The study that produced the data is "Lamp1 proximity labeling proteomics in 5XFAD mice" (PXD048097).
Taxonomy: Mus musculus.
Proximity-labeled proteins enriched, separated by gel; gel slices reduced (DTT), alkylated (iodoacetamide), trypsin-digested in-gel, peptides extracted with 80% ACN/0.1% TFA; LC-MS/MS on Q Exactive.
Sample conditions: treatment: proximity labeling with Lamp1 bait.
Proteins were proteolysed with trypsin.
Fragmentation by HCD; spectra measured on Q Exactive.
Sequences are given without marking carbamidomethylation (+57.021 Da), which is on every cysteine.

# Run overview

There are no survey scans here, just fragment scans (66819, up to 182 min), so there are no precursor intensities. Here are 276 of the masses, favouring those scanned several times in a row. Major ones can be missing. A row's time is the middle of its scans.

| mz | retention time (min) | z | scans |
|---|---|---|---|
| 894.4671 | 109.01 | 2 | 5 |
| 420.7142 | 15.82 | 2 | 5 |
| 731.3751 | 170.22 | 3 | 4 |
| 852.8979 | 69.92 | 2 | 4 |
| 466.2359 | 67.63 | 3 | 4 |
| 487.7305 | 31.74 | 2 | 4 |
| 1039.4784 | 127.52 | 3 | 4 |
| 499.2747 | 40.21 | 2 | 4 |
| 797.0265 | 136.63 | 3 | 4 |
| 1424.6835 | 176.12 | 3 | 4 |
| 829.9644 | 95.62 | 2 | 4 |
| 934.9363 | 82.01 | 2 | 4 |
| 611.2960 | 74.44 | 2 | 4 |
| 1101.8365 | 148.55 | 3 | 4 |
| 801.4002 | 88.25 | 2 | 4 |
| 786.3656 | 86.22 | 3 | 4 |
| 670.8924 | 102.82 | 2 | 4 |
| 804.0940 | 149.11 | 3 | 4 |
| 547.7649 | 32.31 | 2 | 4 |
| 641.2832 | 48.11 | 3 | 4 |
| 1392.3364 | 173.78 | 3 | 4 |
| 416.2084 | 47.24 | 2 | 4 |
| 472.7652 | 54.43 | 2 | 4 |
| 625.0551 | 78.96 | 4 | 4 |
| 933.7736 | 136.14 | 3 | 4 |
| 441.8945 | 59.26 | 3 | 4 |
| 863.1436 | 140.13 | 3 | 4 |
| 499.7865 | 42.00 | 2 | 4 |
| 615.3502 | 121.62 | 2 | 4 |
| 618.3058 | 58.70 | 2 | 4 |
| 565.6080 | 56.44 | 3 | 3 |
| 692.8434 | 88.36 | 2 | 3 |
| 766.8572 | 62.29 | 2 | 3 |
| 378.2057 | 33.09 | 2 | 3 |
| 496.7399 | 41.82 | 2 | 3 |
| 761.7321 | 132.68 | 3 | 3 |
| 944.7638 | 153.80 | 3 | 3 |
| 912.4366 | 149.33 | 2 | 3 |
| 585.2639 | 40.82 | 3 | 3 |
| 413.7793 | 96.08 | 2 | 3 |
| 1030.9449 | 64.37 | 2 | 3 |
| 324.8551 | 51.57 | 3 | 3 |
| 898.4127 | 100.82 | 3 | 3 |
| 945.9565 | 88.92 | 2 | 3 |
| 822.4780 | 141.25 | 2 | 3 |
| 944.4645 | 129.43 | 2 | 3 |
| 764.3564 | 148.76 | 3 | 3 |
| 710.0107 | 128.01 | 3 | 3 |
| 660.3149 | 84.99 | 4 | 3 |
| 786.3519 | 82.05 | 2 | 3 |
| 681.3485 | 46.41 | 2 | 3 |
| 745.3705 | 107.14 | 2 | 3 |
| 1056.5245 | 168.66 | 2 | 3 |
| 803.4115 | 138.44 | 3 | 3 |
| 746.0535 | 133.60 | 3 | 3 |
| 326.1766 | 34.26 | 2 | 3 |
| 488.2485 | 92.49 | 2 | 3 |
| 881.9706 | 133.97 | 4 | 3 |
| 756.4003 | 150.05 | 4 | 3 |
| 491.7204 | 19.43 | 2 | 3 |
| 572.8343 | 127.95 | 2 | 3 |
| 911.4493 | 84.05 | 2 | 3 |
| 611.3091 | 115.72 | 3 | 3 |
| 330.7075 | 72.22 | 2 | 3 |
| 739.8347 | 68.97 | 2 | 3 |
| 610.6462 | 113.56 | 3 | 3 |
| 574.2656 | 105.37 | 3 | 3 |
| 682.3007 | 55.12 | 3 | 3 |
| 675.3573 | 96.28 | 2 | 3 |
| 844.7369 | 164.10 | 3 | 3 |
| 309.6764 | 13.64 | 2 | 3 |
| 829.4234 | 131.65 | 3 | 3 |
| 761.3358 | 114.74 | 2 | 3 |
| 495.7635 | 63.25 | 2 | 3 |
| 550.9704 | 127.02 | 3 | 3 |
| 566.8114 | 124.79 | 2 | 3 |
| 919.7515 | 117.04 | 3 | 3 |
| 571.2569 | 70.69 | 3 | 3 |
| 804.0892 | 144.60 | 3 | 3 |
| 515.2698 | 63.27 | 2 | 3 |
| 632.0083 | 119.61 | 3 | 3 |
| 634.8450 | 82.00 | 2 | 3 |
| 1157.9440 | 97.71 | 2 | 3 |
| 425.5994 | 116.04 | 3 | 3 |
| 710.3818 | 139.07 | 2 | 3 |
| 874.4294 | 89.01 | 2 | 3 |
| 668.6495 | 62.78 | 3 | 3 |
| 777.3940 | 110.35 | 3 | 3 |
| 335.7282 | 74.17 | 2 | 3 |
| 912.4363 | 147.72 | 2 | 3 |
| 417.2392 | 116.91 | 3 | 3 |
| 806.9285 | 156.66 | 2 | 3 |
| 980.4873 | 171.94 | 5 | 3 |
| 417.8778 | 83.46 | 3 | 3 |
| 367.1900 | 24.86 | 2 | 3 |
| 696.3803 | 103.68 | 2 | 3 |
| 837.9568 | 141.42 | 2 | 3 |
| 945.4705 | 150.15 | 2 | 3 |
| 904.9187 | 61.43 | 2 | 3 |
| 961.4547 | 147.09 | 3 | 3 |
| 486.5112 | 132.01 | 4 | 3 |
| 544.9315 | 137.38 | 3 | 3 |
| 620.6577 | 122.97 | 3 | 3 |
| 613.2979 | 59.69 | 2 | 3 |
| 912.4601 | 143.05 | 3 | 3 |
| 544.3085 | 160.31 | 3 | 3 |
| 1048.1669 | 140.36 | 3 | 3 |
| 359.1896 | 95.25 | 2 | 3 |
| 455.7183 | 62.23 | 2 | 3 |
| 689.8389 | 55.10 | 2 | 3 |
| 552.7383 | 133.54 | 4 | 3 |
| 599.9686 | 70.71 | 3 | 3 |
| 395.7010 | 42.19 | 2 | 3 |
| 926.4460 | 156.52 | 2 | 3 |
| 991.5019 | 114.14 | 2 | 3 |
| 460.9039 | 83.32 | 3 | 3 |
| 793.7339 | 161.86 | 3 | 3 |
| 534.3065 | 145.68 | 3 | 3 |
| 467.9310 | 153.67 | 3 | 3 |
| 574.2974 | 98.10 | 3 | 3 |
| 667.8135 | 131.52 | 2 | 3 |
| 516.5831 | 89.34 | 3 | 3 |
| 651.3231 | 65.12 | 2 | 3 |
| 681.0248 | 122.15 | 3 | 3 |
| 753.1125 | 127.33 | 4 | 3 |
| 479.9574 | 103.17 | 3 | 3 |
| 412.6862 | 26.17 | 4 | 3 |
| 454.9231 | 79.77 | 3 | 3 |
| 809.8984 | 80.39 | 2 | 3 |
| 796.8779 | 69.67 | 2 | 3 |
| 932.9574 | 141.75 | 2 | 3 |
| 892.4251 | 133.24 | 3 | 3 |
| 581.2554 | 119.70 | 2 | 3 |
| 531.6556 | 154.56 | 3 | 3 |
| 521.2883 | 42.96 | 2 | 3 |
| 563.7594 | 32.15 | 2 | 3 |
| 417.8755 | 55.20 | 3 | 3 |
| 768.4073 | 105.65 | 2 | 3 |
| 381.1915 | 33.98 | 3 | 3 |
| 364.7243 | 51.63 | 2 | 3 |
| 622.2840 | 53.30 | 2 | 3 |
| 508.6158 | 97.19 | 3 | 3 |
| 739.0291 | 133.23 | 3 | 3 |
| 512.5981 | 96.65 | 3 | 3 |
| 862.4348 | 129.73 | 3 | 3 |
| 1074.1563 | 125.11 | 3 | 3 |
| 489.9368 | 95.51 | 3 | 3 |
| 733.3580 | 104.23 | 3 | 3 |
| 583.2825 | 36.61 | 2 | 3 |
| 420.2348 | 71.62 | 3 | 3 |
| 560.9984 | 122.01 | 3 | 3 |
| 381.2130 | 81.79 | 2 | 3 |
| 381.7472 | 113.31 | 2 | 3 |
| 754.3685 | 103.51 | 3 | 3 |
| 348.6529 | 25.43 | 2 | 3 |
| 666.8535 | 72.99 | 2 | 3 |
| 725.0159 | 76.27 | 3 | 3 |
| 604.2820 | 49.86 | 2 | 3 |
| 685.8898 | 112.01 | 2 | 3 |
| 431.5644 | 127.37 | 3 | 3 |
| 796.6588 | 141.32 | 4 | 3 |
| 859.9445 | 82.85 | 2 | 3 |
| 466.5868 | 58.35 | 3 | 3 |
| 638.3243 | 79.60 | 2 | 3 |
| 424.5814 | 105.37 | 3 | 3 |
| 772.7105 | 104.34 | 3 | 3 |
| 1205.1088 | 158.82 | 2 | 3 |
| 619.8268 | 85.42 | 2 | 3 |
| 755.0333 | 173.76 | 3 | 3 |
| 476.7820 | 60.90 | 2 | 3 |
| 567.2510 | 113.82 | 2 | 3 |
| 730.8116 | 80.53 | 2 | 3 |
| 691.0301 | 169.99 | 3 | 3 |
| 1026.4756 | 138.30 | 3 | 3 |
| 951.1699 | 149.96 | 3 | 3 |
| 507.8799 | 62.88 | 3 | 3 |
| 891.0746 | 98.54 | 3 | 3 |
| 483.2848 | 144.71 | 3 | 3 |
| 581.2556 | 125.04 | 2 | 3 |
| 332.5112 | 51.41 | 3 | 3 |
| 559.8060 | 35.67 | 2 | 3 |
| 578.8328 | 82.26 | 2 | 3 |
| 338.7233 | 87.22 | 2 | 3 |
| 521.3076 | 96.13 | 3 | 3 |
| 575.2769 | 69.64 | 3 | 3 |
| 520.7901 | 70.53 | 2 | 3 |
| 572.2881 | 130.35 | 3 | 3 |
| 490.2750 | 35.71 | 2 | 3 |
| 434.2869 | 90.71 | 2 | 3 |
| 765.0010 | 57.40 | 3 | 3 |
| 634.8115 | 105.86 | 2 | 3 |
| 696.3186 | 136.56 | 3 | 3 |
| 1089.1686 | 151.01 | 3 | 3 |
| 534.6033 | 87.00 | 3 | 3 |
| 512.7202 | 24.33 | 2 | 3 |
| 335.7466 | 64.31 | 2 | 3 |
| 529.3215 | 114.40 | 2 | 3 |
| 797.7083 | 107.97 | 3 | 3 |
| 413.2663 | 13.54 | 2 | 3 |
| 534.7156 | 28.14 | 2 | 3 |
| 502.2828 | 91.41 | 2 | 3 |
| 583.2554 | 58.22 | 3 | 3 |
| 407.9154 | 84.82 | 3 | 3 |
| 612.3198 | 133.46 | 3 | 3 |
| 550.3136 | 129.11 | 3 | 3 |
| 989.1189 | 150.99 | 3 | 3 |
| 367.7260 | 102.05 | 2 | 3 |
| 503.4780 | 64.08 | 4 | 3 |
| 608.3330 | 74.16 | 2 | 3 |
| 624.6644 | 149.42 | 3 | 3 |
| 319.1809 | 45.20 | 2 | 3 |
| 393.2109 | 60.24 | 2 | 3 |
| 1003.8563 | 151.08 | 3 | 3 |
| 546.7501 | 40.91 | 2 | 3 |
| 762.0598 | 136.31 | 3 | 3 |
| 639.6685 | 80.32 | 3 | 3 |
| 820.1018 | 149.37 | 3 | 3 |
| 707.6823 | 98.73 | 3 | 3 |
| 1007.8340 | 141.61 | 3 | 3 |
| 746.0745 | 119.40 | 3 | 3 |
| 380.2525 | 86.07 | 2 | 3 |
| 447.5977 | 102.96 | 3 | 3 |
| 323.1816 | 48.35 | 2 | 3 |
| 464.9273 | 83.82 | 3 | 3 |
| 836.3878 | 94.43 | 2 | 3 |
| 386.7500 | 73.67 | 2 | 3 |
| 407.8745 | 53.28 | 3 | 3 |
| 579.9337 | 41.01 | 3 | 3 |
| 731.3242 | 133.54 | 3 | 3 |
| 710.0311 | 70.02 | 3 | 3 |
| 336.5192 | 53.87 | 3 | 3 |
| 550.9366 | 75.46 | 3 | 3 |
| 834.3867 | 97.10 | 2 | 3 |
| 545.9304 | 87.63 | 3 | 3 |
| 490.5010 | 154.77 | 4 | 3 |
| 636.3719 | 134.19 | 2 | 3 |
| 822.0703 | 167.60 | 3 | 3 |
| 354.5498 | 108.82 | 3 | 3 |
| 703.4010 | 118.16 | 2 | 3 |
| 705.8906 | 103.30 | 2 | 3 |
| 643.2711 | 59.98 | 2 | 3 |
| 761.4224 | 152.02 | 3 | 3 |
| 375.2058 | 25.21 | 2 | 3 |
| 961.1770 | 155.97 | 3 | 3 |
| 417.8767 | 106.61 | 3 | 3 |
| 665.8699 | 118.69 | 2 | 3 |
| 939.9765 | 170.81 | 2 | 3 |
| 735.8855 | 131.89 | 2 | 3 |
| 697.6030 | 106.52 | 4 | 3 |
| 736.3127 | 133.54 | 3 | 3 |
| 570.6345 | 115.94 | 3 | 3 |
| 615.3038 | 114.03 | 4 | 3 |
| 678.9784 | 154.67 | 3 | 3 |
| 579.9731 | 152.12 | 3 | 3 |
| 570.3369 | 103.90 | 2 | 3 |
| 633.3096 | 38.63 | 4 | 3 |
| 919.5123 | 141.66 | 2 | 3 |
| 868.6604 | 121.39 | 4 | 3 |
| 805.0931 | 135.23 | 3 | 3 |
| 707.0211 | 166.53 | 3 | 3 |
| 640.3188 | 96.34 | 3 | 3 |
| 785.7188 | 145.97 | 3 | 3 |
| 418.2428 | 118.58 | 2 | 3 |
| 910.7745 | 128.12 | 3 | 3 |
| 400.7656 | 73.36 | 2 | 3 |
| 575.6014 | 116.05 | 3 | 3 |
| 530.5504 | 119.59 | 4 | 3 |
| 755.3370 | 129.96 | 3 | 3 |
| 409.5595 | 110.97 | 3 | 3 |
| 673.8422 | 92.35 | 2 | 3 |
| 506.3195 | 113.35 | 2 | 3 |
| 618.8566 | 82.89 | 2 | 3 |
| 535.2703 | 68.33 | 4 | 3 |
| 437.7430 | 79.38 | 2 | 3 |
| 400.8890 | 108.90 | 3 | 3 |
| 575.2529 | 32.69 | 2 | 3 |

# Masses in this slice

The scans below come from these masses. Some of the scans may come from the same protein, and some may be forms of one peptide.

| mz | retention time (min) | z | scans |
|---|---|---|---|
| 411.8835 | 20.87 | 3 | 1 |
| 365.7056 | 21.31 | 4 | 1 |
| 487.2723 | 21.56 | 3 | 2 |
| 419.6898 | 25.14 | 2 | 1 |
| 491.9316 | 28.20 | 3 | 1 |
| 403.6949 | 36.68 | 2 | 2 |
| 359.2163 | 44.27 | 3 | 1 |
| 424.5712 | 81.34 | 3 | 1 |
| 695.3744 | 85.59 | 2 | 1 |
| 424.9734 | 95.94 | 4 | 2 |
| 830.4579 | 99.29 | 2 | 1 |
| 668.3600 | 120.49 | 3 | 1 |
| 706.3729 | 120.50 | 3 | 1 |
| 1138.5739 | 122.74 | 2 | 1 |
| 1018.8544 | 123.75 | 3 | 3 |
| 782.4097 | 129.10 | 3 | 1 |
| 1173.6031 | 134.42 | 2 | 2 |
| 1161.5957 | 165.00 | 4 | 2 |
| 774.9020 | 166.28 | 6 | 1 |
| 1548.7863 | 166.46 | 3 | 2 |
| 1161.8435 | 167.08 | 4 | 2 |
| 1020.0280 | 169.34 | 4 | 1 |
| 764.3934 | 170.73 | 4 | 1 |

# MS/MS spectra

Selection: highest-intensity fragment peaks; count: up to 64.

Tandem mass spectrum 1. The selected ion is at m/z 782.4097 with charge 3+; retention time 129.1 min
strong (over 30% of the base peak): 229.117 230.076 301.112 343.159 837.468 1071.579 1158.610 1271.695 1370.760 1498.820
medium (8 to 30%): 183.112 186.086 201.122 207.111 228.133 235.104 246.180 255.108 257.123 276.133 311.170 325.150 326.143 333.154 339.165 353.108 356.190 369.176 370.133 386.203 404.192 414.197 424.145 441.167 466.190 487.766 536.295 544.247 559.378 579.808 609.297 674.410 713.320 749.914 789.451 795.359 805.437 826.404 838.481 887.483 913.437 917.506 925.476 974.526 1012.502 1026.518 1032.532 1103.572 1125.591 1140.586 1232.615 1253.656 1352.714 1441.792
Peptide call: LDNASAFQGAVISPHYDSLLVK, very strong
Source protein: Pyruvate carboxylase, mitochondrial (Pc, Q05920)
Ion assignments: 246.180: y2, 559.378: y5, 674.410: y6, 837.468: y7, 974.526: y8, 487.766: y8 2+, 1071.579: y9, 536.295: y9 2+, 1158.610: y10, 579.808: y10 2+, 1271.695: y11, 1370.760: y12, 1441.792: y13, 1498.820: y14, 749.914: y14 2+, 887.483: y16 2+, 229.117: b2, 343.159: b3, 414.197: b4, 805.437: y15-NH3 2+, 325.150: b3-H2O, 201.122: a2, 386.203: a4, 186.086: internal-NA, 228.133: internal-GAV, 230.076: internal-DN, 257.123: internal-QGA, 276.133: internal-FQ, 301.112: internal-DNA, 333.154: internal-FQG, 356.190: internal-QGAV, 404.192: internal-AFQG, 713.320: internal-PHYDSL

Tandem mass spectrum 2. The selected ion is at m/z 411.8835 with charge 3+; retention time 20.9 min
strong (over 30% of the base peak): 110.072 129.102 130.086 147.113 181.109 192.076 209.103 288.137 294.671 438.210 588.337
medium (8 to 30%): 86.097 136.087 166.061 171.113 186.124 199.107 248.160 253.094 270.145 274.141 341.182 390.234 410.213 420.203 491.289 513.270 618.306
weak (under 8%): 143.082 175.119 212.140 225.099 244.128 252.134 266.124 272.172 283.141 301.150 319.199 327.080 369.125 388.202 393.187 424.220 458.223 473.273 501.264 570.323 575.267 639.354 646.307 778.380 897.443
Peptide call: AHGKDHPTAATK, very strong
Source protein: Pyruvate carboxylase, mitochondrial (Pc, Q05920)
Ion assignments: 147.113: y1, 248.160: y2, 319.199: y3, 390.234: y4, 491.289: y5, 588.337: y6, 294.671: y6 2+, 513.270: y10 2+, 388.202: y11 3+, 209.103: b2, 266.124: b3, 646.307: b6, 458.223: b9 2+, 129.102: y1-H2O, 130.086: y1-NH3, 473.273: y5-H2O, 570.323: y6-H2O, 897.443: b9-H2O, 181.109: a2, 618.306: a6, 143.082: internal-AA, 171.113: internal-PT-CO, 186.124: internal-GK, 199.107: internal-PT, 225.099: internal-DH-CO, 244.128: internal-KD, 252.134: internal-PTA-H2O, 253.094: internal-DH, 270.145: internal-PTA, 301.150: internal-GKD, 341.182: internal-PTAA, 438.210: internal-HGKD, 110.072: H immonium

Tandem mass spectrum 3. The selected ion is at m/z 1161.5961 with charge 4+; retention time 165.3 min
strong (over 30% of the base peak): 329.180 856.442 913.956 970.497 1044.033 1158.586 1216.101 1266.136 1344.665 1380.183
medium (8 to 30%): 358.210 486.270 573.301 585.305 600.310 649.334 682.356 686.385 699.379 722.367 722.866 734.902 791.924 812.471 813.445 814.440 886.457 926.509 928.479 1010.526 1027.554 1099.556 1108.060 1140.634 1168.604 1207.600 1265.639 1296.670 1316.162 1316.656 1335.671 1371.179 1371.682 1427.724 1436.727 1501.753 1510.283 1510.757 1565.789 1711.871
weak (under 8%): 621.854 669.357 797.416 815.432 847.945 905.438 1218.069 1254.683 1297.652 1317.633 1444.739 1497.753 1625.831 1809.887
Peptide call: TNIPFLQNVLNNQQFLAGTVDTQFIDENPELFQLRPAQNR, very strong
Source protein: Pyruvate carboxylase, mitochondrial (Pc, Q05920)
Ion assignments: 585.305: y5, 621.854: y10 2+, 734.902: y12 2+, 791.924: y13 2+, 1711.871: y14, 856.442: y14 2+, 913.956: y15 2+, 970.497: y16 2+, 1044.033: y17 2+, 1108.060: y18 2+, 1158.586: y19 2+, 1216.101: y20 2+, 1265.639: y21 2+, 1316.162: y22 2+, 1344.665: y23 2+, 1380.183: y24 2+, 1436.727: y25 2+, 329.180: b3, 573.301: b5, 686.385: b6, 814.440: b7, 928.479: b8, 1027.554: b9, 1140.634: b10, 1254.683: b11, 1809.887: y15-NH3, 905.438: y15-NH3 2+, 1099.556: y18-NH3 2+, 1335.671: y23-H2O 2+, 1371.179: y24-H2O 2+, 1371.682: y24-NH3 2+, 1427.724: y25-H2O 2+, 1501.753: y26-NH3 2+, 669.357: b6-NH3, 797.416: b7-NH3, 1010.526: b9-NH3, 358.210: internal-IPF, 486.270: internal-PFLQ, 600.310: internal-PFLQN, 699.379: internal-PFLQNV, 1266.136: y21 2+ iso1, 1316.656: y22 2+ iso1

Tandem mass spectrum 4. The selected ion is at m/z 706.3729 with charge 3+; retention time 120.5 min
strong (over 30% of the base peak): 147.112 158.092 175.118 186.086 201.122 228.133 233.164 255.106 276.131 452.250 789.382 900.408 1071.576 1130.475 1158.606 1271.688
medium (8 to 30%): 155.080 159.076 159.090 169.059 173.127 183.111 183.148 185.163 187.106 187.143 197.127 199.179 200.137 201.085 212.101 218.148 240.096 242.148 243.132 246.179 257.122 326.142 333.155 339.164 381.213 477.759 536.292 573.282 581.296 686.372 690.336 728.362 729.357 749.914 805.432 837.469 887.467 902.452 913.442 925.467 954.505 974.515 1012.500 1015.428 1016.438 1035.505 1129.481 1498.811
Compared with scan 1, this peptide measures about 228.11 Da lighter. The peaks in common include that scan's y8, y9, y9 2+, y10, y11, y14, y14 2+ and y16 2+. Shifted by that mass: that scan's b4 to 186.086 (b2 here).
Peptide call: NASAFQGAVISPHYDSLLVK, very strong
Source protein: Pyruvate carboxylase, mitochondrial (Pc, Q05920)
Ion assignments: 147.112: y1, 246.179: y2, 837.469: y7, 974.515: y8, 1071.576: y9, 536.292: y9 2+, 1158.606: y10, 1271.688: y11, 1498.811: y14, 749.914: y14 2+, 887.467: y16 2+, 186.086: b2, 805.432: y15-NH3 2+, 169.059: b2-NH3, 255.106: b3-H2O, 326.142: b4-H2O, 158.092: a2, 228.133: internal-GAV, 257.122: internal-QGA, 333.155: internal-FQG

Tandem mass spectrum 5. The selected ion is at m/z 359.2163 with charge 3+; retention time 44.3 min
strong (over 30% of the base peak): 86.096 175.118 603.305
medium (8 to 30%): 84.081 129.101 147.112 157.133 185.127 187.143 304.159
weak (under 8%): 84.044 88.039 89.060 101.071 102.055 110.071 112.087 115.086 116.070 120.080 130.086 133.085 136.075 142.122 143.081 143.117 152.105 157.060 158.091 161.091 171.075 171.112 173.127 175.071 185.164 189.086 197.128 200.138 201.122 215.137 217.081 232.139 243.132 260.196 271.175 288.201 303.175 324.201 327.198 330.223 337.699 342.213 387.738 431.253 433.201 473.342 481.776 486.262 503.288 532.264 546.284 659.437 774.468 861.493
Peptide call: LTSDSVK(+14.02)LAK, moderate
Source protein: Pyruvate carboxylase, mitochondrial (Pc, Q05920), if the peptide is right
Ion assignments: 147.112: y1, 473.342: y4, 659.437: y6, 330.223: y6 2+, 774.468: y7, 387.738: y7 2+, 861.493: y8, 431.253: y8 2+, 481.776: y9 2+, 215.137: b2, 129.101: y1-H2O, 130.086: y1-NH3, 200.138: y2-H2O, 201.122: y2-NH3, 197.128: b2-H2O, 187.143: a2, 157.133: internal-LA-CO, 161.091: internal-TS-CO, 171.075: internal-TS-H2O, 185.127: internal-LA, 189.086: internal-TS, 84.081: K-NH3 immonium, 86.096: L/I immonium, 88.039: D immonium

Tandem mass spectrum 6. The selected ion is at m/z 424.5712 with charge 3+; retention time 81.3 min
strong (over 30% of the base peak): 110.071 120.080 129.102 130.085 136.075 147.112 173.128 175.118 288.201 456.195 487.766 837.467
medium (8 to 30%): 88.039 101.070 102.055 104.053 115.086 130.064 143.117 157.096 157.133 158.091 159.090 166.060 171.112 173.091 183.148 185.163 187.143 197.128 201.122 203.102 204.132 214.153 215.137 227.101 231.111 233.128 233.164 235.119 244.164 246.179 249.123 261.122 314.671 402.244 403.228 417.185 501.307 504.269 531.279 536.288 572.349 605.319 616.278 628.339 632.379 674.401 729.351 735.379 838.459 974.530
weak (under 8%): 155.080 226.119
Compared with scan 4, this peptide measures about 845.41 Da lighter. Shared peaks include that scan's y1, y2, y7, y8 and y9 2+.
Peptide call: ISPHYDSLLVK, very strong
Source protein: Pyruvate carboxylase, mitochondrial (Pc, Q05920)
Ion assignments: 147.112: y1, 246.179: y2, 674.401: y6, 837.467: y7, 974.530: y8, 487.766: y8 2+, 536.288: y9 2+, 201.122: b2, 129.102: y1-H2O, 130.085: y1-NH3, 173.128: a2, 88.039: D immonium, 110.071: H immonium, 136.075: Y immonium

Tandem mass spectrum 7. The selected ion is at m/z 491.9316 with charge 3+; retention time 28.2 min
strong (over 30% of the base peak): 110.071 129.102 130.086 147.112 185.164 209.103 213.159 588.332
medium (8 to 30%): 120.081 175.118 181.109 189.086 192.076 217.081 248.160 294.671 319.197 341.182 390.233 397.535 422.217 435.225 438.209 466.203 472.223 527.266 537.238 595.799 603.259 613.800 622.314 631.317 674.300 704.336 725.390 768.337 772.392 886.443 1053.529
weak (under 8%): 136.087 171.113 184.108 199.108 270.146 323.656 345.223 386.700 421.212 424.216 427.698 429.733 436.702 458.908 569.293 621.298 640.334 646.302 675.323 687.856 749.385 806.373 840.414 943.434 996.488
Compared with scan 2, this peptide measures about 240.14 Da heavier. The peaks in common include scan 2's y1, y2, y3, y4, y6 and y6 2+. Moved by the same mass: that scan's b6 to 886.443 (b8 here).
Peptide call: VIAHGK(+27.99)DHPTAATK, strong
Source protein: Pyruvate carboxylase, mitochondrial (Pc, Q05920)
Ion assignments: 147.112: y1, 248.160: y2, 319.197: y3, 390.233: y4, 588.332: y6, 294.671: y6 2+, 725.390: y7, 840.414: y8, 1053.529: y10, 527.266: y10 2+, 595.799: y11 2+, 397.535: y11 3+, 631.317: y12 2+, 421.212: y12 3+, 687.856: y13 2+, 458.908: y13 3+, 213.159: b2, 749.385: b7, 886.443: b8, 129.102: y1-H2O, 130.086: y1-NH3, 622.314: y12-H2O 2+, 569.293: b11-H2O 2+, 185.164: a2, 171.113: internal-PT-CO, 181.109: internal-AH-CO, 199.108: internal-PT, 209.103: internal-AH, 270.146: internal-PTA, 341.182: internal-PTAA, 466.203: internal-HGK(+27.99)D, 110.071: H immonium

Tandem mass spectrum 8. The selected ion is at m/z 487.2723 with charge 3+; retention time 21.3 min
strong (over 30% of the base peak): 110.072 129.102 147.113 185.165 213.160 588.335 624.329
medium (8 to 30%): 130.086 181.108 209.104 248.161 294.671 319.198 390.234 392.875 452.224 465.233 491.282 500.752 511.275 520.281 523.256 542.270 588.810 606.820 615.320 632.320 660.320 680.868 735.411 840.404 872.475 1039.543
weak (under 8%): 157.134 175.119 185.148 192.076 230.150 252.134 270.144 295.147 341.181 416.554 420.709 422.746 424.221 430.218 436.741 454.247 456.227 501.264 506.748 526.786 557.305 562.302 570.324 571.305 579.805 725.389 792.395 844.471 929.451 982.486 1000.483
Relative to scan 7, this peptide measures about 13.98 Da lighter. The peaks in common include scan 7's b2, y1, y2, y3, y4, y6, y6 2+ and y7. Moved by the same mass, divided by the ion's charge: that scan's b7 to 735.411, b8 to 872.475, y10 to 1039.543, y10 2+ to 520.281, y11 2+ to 588.810.
Peptide call: VIAHGK(+14.02)DHPTAATK, moderate; or VIAHGKD(+14.02)HPTAATK, very weak
These differ only in where the modification sits.
Source protein: Pyruvate carboxylase, mitochondrial (Pc, Q05920)
Ion assignments for the leading candidate: 147.113: y1, 248.161: y2, 319.198: y3, 390.234: y4, 491.282: y5, 588.335: y6, 294.671: y6 2+, 725.389: y7, 420.709: y8 2+, 1039.543: y10, 520.281: y10 2+, 588.810: y11 2+, 392.875: y11 3+, 624.329: y12 2+, 416.554: y12 3+, 680.868: y13 2+, 454.247: y13 3+, 213.160: b2, 735.411: b7, 872.475: b8, 436.741: b8 2+, 571.305: b11 2+, 606.820: b12 2+, 129.102: y1-H2O, 130.086: y1-NH3, 230.150: y2-H2O, 570.324: y6-H2O, 511.275: y10-H2O 2+, 579.805: y11-H2O 2+, 615.320: y12-H2O 2+, 526.786: b10-H2O 2+, 562.302: b11-H2O 2+, 185.165: a2, 181.108: internal-AH-CO, 209.104: internal-AH, 252.134: internal-PTA-H2O, 270.144: internal-PTA, 341.181: internal-PTAA, 452.224: internal-HGK(+14.02)D, 110.072: H immonium

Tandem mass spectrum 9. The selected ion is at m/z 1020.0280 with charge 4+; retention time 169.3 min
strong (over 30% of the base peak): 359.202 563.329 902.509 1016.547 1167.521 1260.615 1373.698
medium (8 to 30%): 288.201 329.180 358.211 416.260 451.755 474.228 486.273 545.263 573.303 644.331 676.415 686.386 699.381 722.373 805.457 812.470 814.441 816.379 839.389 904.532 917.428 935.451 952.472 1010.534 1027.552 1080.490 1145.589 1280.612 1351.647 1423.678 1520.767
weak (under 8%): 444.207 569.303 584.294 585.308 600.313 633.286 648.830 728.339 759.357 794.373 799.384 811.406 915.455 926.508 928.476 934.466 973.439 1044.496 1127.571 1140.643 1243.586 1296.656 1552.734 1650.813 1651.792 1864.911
Relative to scan 3, the neutral mass is about 566.27 Da lighter. Shared peaks include that scan's b3, b5, b6, b7, b8, b9 and b10. Moved by the same mass, divided by the ion's charge: scan 3's y12 2+ to 451.755 (y7 2+ here), y14 to 1145.589 (y9 here).
Peptide call: TNIPFLQNVLNNQQFLAGTVDTQFIDENPELFQLR, very strong
Source protein: Pyruvate carboxylase, mitochondrial (Pc, Q05920)
Ion assignments: 288.201: y2, 416.260: y3, 563.329: y4, 676.415: y5, 805.457: y6, 902.509: y7, 451.755: y7 2+, 1016.547: y8, 1145.589: y9, 1260.615: y10, 1373.698: y11, 1520.767: y12, 1864.911: y15, 329.180: b3, 573.303: b5, 686.386: b6, 814.441: b7, 928.476: b8, 1027.552: b9, 1140.643: b10, 1127.571: y9-H2O, 1243.586: y10-NH3, 1010.534: b9-NH3, 358.211: internal-IPF, 444.207: internal-VDTQ, 486.273: internal-PFLQ, 600.313: internal-PFLQN, 699.381: internal-PFLQNV

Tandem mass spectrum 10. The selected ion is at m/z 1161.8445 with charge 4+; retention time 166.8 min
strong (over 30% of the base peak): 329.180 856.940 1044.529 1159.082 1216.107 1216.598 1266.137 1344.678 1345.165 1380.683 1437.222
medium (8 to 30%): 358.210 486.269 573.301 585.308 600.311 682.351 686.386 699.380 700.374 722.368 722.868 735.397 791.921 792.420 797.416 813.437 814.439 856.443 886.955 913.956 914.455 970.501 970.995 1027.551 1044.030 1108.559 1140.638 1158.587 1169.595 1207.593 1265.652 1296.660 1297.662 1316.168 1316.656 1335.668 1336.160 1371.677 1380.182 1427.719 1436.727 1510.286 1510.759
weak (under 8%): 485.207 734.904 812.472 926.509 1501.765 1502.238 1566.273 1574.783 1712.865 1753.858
Compared with scan 3, this peptide measures about 0.99 Da heavier. Recurring here: that scan's b3, b5, b6, b7, b9, b10, y5 and y12 2+. Moved by the same mass, divided by the ion's charge: that scan's y13 2+ to 792.420, y14 to 1712.865, y14 2+ to 856.940, y15 2+ to 914.455, y16 2+ to 970.995.
Peptide call: TNIPFLQNVLNNQQFLAGTVDTQFIDEN(+0.98)PELFQLRPAQNR, weak; or TNIPFLQNVLNNQQFLAGTVDTQFIDENPELFQ(+0.98)LRPAQNR, very weak
These differ only in where the modification sits.
Source protein: Pyruvate carboxylase, mitochondrial (Pc, Q05920)
Ion assignments for the leading candidate: 585.308: y5, 734.904: y12 2+, 792.420: y13 2+, 1712.865: y14, 856.940: y14 2+, 914.455: y15 2+, 970.995: y16 2+, 1044.529: y17 2+, 1108.559: y18 2+, 1159.082: y19 2+, 1216.598: y20 2+, 1266.137: y21 2+, 1316.656: y22 2+, 1345.165: y23 2+, 1380.683: y24 2+, 1437.222: y25 2+, 1510.759: y26 2+, 1574.783: y27 2+, 329.180: b3, 573.301: b5, 686.386: b6, 814.439: b7, 1027.551: b9, 1140.638: b10, 1207.593: y20-H2O 2+, 1336.160: y23-H2O 2+, 1371.677: y24-H2O 2+, 1501.765: y26-H2O 2+, 1502.238: y26-NH3 2+, 1566.273: y27-NH3 2+, 797.416: b7-NH3, 358.210: internal-IPF, 485.207: internal-NNQQ, 486.269: internal-PFLQ, 600.311: internal-PFLQN, 699.380: internal-PFLQNV

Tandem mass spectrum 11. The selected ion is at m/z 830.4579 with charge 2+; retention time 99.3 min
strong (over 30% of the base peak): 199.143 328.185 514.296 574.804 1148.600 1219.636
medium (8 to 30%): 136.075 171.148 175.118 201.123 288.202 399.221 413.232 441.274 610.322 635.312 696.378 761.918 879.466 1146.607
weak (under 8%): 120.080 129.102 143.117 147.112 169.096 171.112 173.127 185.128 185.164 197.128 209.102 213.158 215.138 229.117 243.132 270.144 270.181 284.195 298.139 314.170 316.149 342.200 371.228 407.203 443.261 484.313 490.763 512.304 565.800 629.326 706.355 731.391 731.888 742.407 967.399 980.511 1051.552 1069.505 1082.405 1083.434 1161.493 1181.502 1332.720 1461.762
Peptide call: VVEIAPATHLDPQ(+0.98)LR, very strong
Source protein: Pyruvate carboxylase, mitochondrial (Pc, Q05920)
Ion assignments: 175.118: y1, 288.202: y2, 514.296: y4, 629.326: y5, 742.407: y6, 879.466: y7, 980.511: y8, 490.763: y8 2+, 1051.552: y9, 1148.600: y10, 574.804: y10 2+, 1219.636: y11, 610.322: y11 2+, 1332.720: y12, 1461.762: y13, 731.391: y13 2+, 199.143: b2, 328.185: b3, 512.304: b5, 1146.607: b11, 565.800: y10-H2O 2+, 171.148: a2, 484.313: a5, 169.096: internal-AP, 185.128: internal-IA, 201.123: internal-VE-CO, 215.138: internal-EI-CO, 229.117: internal-VE, 243.132: internal-EI, 270.144: internal-PAT, 314.170: internal-EIA, 342.200: internal-VEI, 407.203: internal-PATH, 635.312: internal-PATHLD, 731.888: y13 2+ iso1

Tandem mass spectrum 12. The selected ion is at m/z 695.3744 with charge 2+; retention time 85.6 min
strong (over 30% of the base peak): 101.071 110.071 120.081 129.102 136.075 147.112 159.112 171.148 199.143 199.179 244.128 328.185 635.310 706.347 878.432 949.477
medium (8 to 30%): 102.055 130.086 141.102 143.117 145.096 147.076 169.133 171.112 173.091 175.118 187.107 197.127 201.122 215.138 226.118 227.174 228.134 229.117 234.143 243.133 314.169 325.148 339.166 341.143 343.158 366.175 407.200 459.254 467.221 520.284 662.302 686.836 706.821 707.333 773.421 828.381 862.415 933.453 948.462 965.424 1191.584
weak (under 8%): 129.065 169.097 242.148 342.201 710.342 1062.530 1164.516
Against scan 11, this peptide measures about 270.17 Da lighter. The peaks in common include that scan's b2 and b3. Moved by the same mass: scan 11's y4 to 244.128 (y2 here), y8 to 710.342 (y6 here), y10 to 878.432 (y8 here), y11 to 949.477 (y9 here), y13 to 1191.584 (y11 here).
Peptide call: VVEIAPATHLDPQ, very strong
Source protein: Pyruvate carboxylase, mitochondrial (Pc, Q05920)
Ion assignments: 147.076: y1, 244.128: y2, 710.342: y6, 878.432: y8, 949.477: y9, 1191.584: y11, 199.143: b2, 328.185: b3, 129.065: y1-H2O, 226.118: y2-H2O, 341.143: y3-H2O, 171.148: a2, 314.169: internal-EIA, 342.201: internal-VEI, 366.175: internal-HLD, 407.200: internal-PATH, 467.221: internal-THLD, 520.284: internal-PATHL, 635.310: internal-PATHLD, 101.071: Q immonium, 102.055: E immonium, 110.071: H immonium

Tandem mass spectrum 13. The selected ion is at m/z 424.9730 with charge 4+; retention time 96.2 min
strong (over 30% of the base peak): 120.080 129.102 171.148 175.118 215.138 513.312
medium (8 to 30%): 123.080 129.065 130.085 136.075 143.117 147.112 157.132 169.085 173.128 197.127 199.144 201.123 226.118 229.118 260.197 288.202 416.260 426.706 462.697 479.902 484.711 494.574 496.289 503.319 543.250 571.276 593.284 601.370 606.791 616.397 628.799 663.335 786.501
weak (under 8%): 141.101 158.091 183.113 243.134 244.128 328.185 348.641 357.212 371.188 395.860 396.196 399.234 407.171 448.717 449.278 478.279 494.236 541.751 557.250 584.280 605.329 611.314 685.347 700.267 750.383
Relative to scan 11, this peptide measures about 36.96 Da heavier. Recurring here: scan 11's b2, b3, y1 and y2. Moved by the same mass, divided by the ion's charge: that scan's y10 2+ to 593.284, y11 2+ to 628.799.
Peptide call: VVEIAPATHLDPQLR, carrying a calcium ion in place of two protons (+37.947 Da) at an undetermined site, strong
Source protein: Pyruvate carboxylase, mitochondrial (Pc, Q05920)
Ion assignments: 175.118: y1, 288.202: y2, 416.260: y3, 513.312: y4, 593.284: y10 2+, 395.860: y10 3+, 628.799: y11 2+, 685.347: y12 2+, 199.144: b2, 328.185: b3, 158.091: y1-NH3, 399.234: y3-NH3, 496.289: y4-NH3, 584.280: y10-H2O 2+, 171.148: a2, 396.196: y10 3+ iso1

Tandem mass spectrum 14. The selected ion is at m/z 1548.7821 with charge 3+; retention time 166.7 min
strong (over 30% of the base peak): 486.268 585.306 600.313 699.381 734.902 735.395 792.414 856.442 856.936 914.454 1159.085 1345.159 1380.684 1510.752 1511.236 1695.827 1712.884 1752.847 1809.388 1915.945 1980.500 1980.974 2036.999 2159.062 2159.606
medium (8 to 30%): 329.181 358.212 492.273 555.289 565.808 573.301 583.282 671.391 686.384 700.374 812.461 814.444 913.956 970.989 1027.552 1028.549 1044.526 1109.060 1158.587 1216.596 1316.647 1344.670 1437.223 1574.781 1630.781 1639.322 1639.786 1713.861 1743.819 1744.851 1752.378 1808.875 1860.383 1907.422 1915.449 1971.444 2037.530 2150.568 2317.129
Compared with scan 3, this peptide measures about 0.97 Da heavier. Shared peaks include that scan's b3, b5, b6, b7, b9 and y5. Shifted by that mass, divided by the ion's charge: that scan's y12 2+ to 735.395, y13 2+ to 792.414, y14 2+ to 856.936, y15 2+ to 914.454, y16 2+ to 970.989.
Peptide call: TNIPFLQNVLNNQQFLAGTVDTQFIDENPELFQ(+0.98)LRPAQNR, moderate; or TNIPFLQNVLNNQQFLAGTVDTQFIDEN(+0.98)PELFQLRPAQNR, very weak
These differ only in where the modification sits.
Source protein: Pyruvate carboxylase, mitochondrial (Pc, Q05920)
Ion assignments for the leading candidate: 585.306: y5, 492.273: y8 2+, 565.808: y9 2+, 735.395: y12 2+, 792.414: y13 2+, 1712.884: y14, 856.936: y14 2+, 914.454: y15 2+, 970.989: y16 2+, 1044.526: y17 2+, 2317.129: y19, 1159.085: y19 2+, 1216.596: y20 2+, 1316.647: y22 2+, 1345.159: y23 2+, 1380.684: y24 2+, 1437.223: y25 2+, 1510.752: y26 2+, 1574.781: y27 2+, 1695.827: y29 2+, 1752.847: y30 2+, 1809.388: y31 2+, 1915.945: y33 2+, 329.181: b3, 573.301: b5, 686.384: b6, 814.444: b7, 1027.552: b9, 1907.422: y33-NH3 2+, 1971.444: y34-NH3 2+, 555.289: b5-H2O, 358.212: internal-IPF, 486.268: internal-PFLQ, 600.313: internal-PFLQN, 699.381: internal-PFLQNV, 1028.549: b9 iso1

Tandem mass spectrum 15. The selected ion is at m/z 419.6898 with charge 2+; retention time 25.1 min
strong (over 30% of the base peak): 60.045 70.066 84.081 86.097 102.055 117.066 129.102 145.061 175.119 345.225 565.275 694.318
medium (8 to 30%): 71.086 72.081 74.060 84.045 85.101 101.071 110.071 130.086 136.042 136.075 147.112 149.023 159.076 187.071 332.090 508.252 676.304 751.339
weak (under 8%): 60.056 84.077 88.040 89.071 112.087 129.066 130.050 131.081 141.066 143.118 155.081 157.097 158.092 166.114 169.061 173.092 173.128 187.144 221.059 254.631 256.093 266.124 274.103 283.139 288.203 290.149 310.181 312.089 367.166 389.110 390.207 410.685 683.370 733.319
Peptide call: SGEGM(+31.99)GIR, strong
Source protein: Pyruvate carboxylase, mitochondrial (Pc, Q05920)
Ion assignments: 175.119: y1, 288.203: y2, 345.225: y3, 508.252: y4, 254.631: y4 2+, 565.275: y5, 283.139: y5 2+, 694.318: y6, 751.339: y7, 145.061: b2, 274.103: b3, 158.092: y1-NH3, 676.304: y6-H2O, 367.166: y7-H2O 2+, 256.093: b3-H2O, 60.045: a1, 117.066: a2, 410.685: precursor-H2O 2+, 159.076: internal-GE-CO, 169.061: internal-GE-H2O, 187.071: internal-GE, 221.059: internal-GM(+31.99), 84.045: E-H2O immonium, 86.097: L/I immonium, 102.055: E immonium, 112.087: R-NH3 immonium

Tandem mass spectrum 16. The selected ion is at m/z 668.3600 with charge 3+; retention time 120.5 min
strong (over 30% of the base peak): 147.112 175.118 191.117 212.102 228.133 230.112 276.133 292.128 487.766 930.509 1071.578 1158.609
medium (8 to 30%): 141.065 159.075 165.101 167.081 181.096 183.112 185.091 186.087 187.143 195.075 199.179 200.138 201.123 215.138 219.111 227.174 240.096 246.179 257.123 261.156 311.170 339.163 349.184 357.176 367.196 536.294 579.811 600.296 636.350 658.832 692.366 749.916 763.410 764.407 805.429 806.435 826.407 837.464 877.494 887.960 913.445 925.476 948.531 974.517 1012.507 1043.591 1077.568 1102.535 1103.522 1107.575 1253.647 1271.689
Against scan 4, the neutral mass is about 114.04 Da lighter. Recurring here: that scan's y2, y7, y8, y9, y9 2+, y10, y11 and y14 2+.
Peptide call: ASAFQGAVISPHYDSLLVK, very strong
Source protein: Pyruvate carboxylase, mitochondrial (Pc, Q05920)
Ion assignments: 147.112: y1, 246.179: y2, 837.464: y7, 974.517: y8, 487.766: y8 2+, 1071.578: y9, 536.294: y9 2+, 1158.609: y10, 579.811: y10 2+, 1271.689: y11, 636.350: y11 2+, 749.916: y14 2+, 159.075: b2, 230.112: b3, 805.429: y15-NH3 2+, 141.065: b2-H2O, 212.102: b3-H2O, 1012.507: b11-NH3, 228.133: internal-GAV, 257.123: internal-QGA

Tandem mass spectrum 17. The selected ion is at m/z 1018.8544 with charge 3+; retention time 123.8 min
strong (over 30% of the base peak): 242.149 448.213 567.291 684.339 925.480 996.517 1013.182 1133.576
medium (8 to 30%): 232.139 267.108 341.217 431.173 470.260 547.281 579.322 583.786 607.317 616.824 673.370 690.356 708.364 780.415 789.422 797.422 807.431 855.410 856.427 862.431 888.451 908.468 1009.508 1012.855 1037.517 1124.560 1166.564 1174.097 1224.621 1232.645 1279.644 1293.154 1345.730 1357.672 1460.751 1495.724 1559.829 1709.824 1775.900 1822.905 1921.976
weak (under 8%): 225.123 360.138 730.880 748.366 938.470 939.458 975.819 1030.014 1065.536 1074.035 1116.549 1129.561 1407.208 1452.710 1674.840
Peptide call: LQVEHTVTEEITDVDLVHAQIHVSEGR, very strong
Source protein: Pyruvate carboxylase, mitochondrial (Pc, Q05920)
Ion assignments: 232.139: y2, 448.213: y4, 547.281: y5, 684.339: y6, 797.422: y7, 925.480: y8, 996.517: y9, 1133.576: y10, 567.291: y10 2+, 1232.645: y11, 616.824: y11 2+, 1345.730: y12, 673.370: y12 2+, 1460.751: y13, 730.880: y13 2+, 1559.829: y14, 780.415: y14 2+, 1674.840: y15, 1775.900: y16, 888.451: y16 2+, 1009.508: y18 2+, 1074.035: y19 2+, 1124.560: y20 2+, 1174.097: y21 2+, 1224.621: y22 2+, 1293.154: y23 2+, 1357.672: y24 2+, 1407.208: y25 2+, 938.470: y25 3+, 242.149: b2, 341.217: b3, 470.260: b4, 607.317: b5, 708.364: b6, 807.431: b7, 1037.517: b9, 1166.564: b10, 583.786: b10 2+, 1279.644: b11, 1495.724: b13, 748.366: b13 2+, 1709.824: b15, 855.410: b15 2+, 1822.905: b16, 1921.976: b17, 1030.014: b18 2+, 1065.536: b19 2+, 1129.561: b20 2+, 1116.549: y10-NH3, 225.123: b2-NH3, 690.356: b6-H2O, 789.422: b7-H2O, 579.322: a5, 1012.855: precursor-H2O 3+, 1013.182: precursor-NH3 3+, 267.108: internal-EH, 360.138: internal-TEE, 431.173: internal-TDVD

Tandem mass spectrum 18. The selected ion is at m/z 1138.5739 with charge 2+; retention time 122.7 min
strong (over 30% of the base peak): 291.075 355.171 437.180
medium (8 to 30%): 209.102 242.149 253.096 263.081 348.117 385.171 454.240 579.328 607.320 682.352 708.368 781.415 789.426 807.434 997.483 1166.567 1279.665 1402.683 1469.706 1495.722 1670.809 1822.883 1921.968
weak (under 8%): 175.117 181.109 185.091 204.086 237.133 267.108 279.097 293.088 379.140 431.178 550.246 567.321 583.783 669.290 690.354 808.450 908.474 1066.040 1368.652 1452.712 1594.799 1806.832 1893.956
Relative to scan 17, the neutral mass is about 778.41 Da lighter. Recurring here: scan 17's b6, b7, b10, b10 2+, b11, b13, b16 and b17. Shifted by that mass: that scan's y10 to 355.171 (y3 here), y11 to 454.240 (y4 here), y12 to 567.321 (y5 here), y13 to 682.352 (y6 here), y14 to 781.415 (y7 here).
Peptide call: LQVEHTVTEEITDVDLVHAQ, very strong
Source protein: Pyruvate carboxylase, mitochondrial (Pc, Q05920)
Ion assignments: 355.171: y3, 454.240: y4, 567.321: y5, 682.352: y6, 781.415: y7, 997.483: y9, 1368.652: y12, 1469.706: y13, 242.149: b2, 607.320: b5, 708.368: b6, 807.434: b7, 908.474: b8, 1166.567: b10, 583.783: b10 2+, 1279.665: b11, 1495.722: b13, 1594.799: b14, 1822.883: b16, 1921.968: b17, 1452.712: y13-NH3, 690.354: b6-H2O, 789.426: b7-H2O, 181.109: internal-HA-CO, 209.102: internal-HA, 237.133: internal-VH, 267.108: internal-EH, 431.178: internal-TDVD

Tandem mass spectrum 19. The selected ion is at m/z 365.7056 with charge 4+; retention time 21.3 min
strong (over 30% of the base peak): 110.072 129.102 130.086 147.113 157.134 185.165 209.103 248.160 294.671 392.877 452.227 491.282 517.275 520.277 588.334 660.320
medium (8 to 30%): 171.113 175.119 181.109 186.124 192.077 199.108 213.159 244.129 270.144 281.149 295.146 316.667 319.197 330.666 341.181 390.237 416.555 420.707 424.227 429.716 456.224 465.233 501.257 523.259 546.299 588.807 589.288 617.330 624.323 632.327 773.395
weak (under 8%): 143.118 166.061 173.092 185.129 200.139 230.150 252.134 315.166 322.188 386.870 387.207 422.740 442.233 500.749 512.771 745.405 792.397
Compared with scan 7, the neutral mass is about 13.98 Da lighter. The peaks in common include scan 7's b2, y1, y2, y3, y4, y6 and y6 2+. Shifted by that mass, divided by the ion's charge: scan 7's y10 2+ to 520.277, y11 2+ to 588.807, y11 3+ to 392.877, y12 2+ to 624.323, y12 3+ to 416.555.
Peptide call: VIAHGK(+14.02)DHPTAATK, moderate; or VIAHGKD(+14.02)HPTAATK, very weak
These differ only in where the modification sits.
Source protein: Pyruvate carboxylase, mitochondrial (Pc, Q05920)
Ion assignments for the leading candidate: 147.113: y1, 248.160: y2, 319.197: y3, 390.237: y4, 491.282: y5, 588.334: y6, 294.671: y6 2+, 420.707: y8 2+, 520.277: y10 2+, 588.807: y11 2+, 392.877: y11 3+, 624.323: y12 2+, 416.555: y12 3+, 213.159: b2, 129.102: y1-H2O, 130.086: y1-NH3, 230.150: y2-H2O, 185.165: a2, 157.134: internal-IA-CO, 171.113: internal-PT-CO, 173.092: internal-TA, 181.109: internal-AH-CO, 185.129: internal-IA, 199.108: internal-PT, 200.139: internal-GK(+14.02), 209.103: internal-AH, 244.129: internal-TAA, 252.134: internal-PTA-H2O, 270.144: internal-PTA, 315.166: internal-GK(+14.02)D, 322.188: internal-IAH, 341.181: internal-PTAA, 452.227: internal-HGK(+14.02)D, 110.072: H immonium

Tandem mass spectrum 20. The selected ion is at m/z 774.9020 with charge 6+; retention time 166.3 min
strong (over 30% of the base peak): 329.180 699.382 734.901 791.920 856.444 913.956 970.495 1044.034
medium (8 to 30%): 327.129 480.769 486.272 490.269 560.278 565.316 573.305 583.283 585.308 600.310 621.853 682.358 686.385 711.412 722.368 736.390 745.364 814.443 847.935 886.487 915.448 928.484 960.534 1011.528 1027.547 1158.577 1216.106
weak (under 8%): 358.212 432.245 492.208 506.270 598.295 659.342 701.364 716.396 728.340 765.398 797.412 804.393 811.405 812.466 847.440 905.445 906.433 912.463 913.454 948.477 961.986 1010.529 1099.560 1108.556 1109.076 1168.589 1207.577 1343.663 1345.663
Peptide call: TNIPFLQNVLNNQQFLAGTVDTQFIDENPELFQLRPAQNR at M+1, moderate; or TNIPFLQNVLN(+0.98)NQQFLAGTVDTQFIDENPELFQLRPAQNR, very weak
Deamidation and a 13C precursor both add about 1 Da.
Source protein: Pyruvate carboxylase, mitochondrial (Pc, Q05920), if the peptide is right
Ion assignments for the leading candidate: 585.308: y5, 565.316: y9 2+, 621.853: y10 2+, 734.901: y12 2+, 490.269: y12 3+, 791.920: y13 2+, 856.444: y14 2+, 913.956: y15 2+, 970.495: y16 2+, 1044.034: y17 2+, 1158.577: y19 2+, 1216.106: y20 2+, 1168.589: y30 3+, 329.180: b3, 573.305: b5, 686.385: b6, 814.443: b7, 928.484: b8, 1027.547: b9, 847.440: y14-H2O 2+, 847.935: y14-NH3 2+, 905.445: y15-NH3 2+, 961.986: y16-NH3 2+, 1099.560: y18-NH3 2+, 1207.577: y20-NH3 2+, 797.412: b7-NH3, 1010.529: b9-NH3, 358.212: internal-IPF, 486.272: internal-PFLQ, 492.208: internal-DTQF, 600.310: internal-PFLQN, 699.382: internal-PFLQNV, 1011.528: b9-NH3 iso1

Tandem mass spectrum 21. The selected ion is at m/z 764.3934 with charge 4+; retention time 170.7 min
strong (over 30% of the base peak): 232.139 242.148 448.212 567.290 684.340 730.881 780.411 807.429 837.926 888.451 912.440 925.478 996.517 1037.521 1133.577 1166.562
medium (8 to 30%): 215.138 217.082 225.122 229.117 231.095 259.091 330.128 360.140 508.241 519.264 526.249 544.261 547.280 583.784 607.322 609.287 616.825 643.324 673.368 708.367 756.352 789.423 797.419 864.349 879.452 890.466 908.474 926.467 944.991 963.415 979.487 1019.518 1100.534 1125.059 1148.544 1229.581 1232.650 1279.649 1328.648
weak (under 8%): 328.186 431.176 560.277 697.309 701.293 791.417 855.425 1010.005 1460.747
Same neutral mass as scan 17, at another charge, but 47 min later. Shared peaks include that scan's y10 2+, y11, y11 2+, y12 2+, y13, y13 2+, y14 2+ and y16 2+.
Peptide call: LQVEHTVTEEITDVDLVHAQIHVSEGR, very strong
Source protein: Pyruvate carboxylase, mitochondrial (Pc, Q05920)
Ion assignments: 232.139: y2, 448.212: y4, 547.280: y5, 684.340: y6, 797.419: y7, 925.478: y8, 996.517: y9, 1133.577: y10, 567.290: y10 2+, 1232.650: y11, 616.825: y11 2+, 673.368: y12 2+, 1460.747: y13, 730.881: y13 2+, 780.411: y14 2+, 837.926: y15 2+, 888.451: y16 2+, 944.991: y17 2+, 242.148: b2, 607.322: b5, 708.367: b6, 807.429: b7, 908.474: b8, 1037.521: b9, 519.264: b9 2+, 1166.562: b10, 583.784: b10 2+, 1279.649: b11, 979.487: y9-NH3, 879.452: y16-H2O 2+, 225.122: b2-NH3, 789.423: b7-H2O, 890.466: b8-H2O, 1019.518: b9-H2O, 1148.544: b10-H2O, 215.138: internal-IT, 217.082: internal-TD, 229.117: internal-VE, 231.095: internal-TE, 259.091: internal-EE, 328.186: internal-VDL, 330.128: internal-DVD, 360.140: internal-TEE, 431.176: internal-TDVD

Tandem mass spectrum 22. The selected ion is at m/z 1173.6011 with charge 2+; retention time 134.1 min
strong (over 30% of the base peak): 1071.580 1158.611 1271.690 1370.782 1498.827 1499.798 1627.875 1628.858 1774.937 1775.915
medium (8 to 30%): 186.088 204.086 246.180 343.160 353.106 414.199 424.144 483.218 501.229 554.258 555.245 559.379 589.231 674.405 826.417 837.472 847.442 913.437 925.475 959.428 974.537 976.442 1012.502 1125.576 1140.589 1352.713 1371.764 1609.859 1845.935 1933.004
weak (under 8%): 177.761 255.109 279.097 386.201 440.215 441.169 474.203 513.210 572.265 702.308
Compared with scan 1, the neutral mass is about 0.98 Da heavier. Recurring here: that scan's y6, y7, y8, y9, y10, y11, y12 and y14.
Peptide call: LDNASAFQ(+0.98)GAVISPHYDSLLVK, strong
Source protein: Pyruvate carboxylase, mitochondrial (Pc, Q05920)
Ion assignments: 246.180: y2, 559.379: y5, 674.405: y6, 837.472: y7, 974.537: y8, 1071.580: y9, 1158.611: y10, 1271.690: y11, 1370.782: y12, 1498.827: y14, 1627.875: y15, 1774.937: y16, 1933.004: y18, 343.160: b3, 414.199: b4, 501.229: b5, 572.265: b6, 976.442: b10, 1140.589: y10-H2O, 1609.859: y15-H2O, 483.218: b5-H2O, 554.258: b6-H2O, 555.245: b6-NH3, 702.308: b7-NH3, 386.201: a4, 186.088: internal-NA, 279.097: internal-YD, 513.210: internal-PHYD

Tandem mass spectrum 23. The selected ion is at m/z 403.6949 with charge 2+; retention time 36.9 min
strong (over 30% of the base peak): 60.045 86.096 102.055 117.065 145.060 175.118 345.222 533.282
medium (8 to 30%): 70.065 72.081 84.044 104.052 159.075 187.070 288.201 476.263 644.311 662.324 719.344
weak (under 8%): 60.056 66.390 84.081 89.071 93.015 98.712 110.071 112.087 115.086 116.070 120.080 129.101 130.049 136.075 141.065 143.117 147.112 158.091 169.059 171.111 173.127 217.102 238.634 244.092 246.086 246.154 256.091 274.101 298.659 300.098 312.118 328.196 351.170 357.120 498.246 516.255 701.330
Relative to scan 15, this peptide measures about 31.99 Da lighter. Recurring here: scan 15's b2, b3, y1, y2 and y3. Shifted by that mass, divided by the ion's charge: scan 15's y4 to 476.263, y4 2+ to 238.634, y5 to 533.282, y6 to 662.324, y7 to 719.344.
Peptide call: SGEGMGIR, very strong
Source protein: Pyruvate carboxylase, mitochondrial (Pc, Q05920)
Ion assignments: 175.118: y1, 288.201: y2, 345.222: y3, 476.263: y4, 238.634: y4 2+, 533.282: y5, 662.324: y6, 719.344: y7, 145.060: b2, 274.101: b3, 158.091: y1-NH3, 328.196: y3-NH3, 516.255: y5-NH3, 644.311: y6-H2O, 701.330: y7-H2O, 351.170: y7-H2O 2+, 256.091: b3-H2O, 60.045: a1, 117.065: a2, 143.117: internal-GI-CO, 159.075: internal-GE-CO, 169.059: internal-GE-H2O, 171.111: internal-GI, 187.070: internal-GE, 244.092: internal-GEG, 84.044: E-H2O immonium, 86.096: L/I immonium, 102.055: E immonium, 104.052: M immonium, 112.087: R-NH3 immonium

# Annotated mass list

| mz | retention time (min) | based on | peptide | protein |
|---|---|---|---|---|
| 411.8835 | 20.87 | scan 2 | AHGKDHPTAATK | Pc |
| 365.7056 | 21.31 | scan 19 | VIAHGK(+14.02)DHPTAATK (site uncertain) | Pc |
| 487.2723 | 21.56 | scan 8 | VIAHGK(+14.02)DHPTAATK (site uncertain) | Pc |
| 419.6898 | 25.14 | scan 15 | SGEGM(+31.99)GIR | Pc |
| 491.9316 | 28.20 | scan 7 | VIAHGK(+27.99)DHPTAATK | Pc |
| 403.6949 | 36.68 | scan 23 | SGEGMGIR | Pc |
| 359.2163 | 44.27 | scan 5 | LTSDSVK(+14.02)LAK (uncertain) | Pc, if the peptide is right |
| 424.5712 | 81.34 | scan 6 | ISPHYDSLLVK | Pc |
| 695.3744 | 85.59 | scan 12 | VVEIAPATHLDPQ | Pc |
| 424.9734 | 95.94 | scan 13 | VVEIAPATHLDPQLR with a calcium ion in place of two protons (+37.947 Da) (unlocalised) | Pc |
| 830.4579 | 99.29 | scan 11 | VVEIAPATHLDPQ(+0.98)LR | Pc |
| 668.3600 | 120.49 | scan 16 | ASAFQGAVISPHYDSLLVK | Pc |
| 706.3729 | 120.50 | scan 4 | NASAFQGAVISPHYDSLLVK | Pc |
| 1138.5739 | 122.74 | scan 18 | LQVEHTVTEEITDVDLVHAQ | Pc |
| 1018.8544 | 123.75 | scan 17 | LQVEHTVTEEITDVDLVHAQIHVSEGR | Pc |
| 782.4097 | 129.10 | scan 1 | LDNASAFQGAVISPHYDSLLVK | Pc |
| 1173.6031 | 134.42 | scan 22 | LDNASAFQ(+0.98)GAVISPHYDSLLVK | Pc |
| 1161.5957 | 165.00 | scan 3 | TNIPFLQNVLNNQQFLAGTVDTQFIDENPELFQLRPAQNR | Pc |
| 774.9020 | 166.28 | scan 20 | TNIPFLQNVLNNQQFLAGTVDTQFIDENPELFQLRPAQNR at M+1 (uncertain) | Pc, if the peptide is right |
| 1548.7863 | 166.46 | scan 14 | TNIPFLQNVLNNQQFLAGTVDTQFIDENPELFQ(+0.98)LRPAQNR (site uncertain) | Pc |
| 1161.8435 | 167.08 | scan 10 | TNIPFLQNVLNNQQFLAGTVDTQFIDEN(+0.98)PELFQLRPAQNR (site uncertain) | Pc |
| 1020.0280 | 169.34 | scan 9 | TNIPFLQNVLNNQQFLAGTVDTQFIDENPELFQLR | Pc |
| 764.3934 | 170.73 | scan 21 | LQVEHTVTEEITDVDLVHAQIHVSEGR | Pc |

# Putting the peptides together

- Scans 1, 2, 3, 4, 6, 7, 8, 9, 10, 11, 12, 13, 14, 15, 16, 17, 18, 19, 21, 22 and 23: 13 peptides of Pyruvate carboxylase, mitochondrial (Pc, Q05920). These scans cover residues 274-288, 329-355, 399-442 and 457-496 of its 1178 residues. Scans 5 and 20 may belong here too.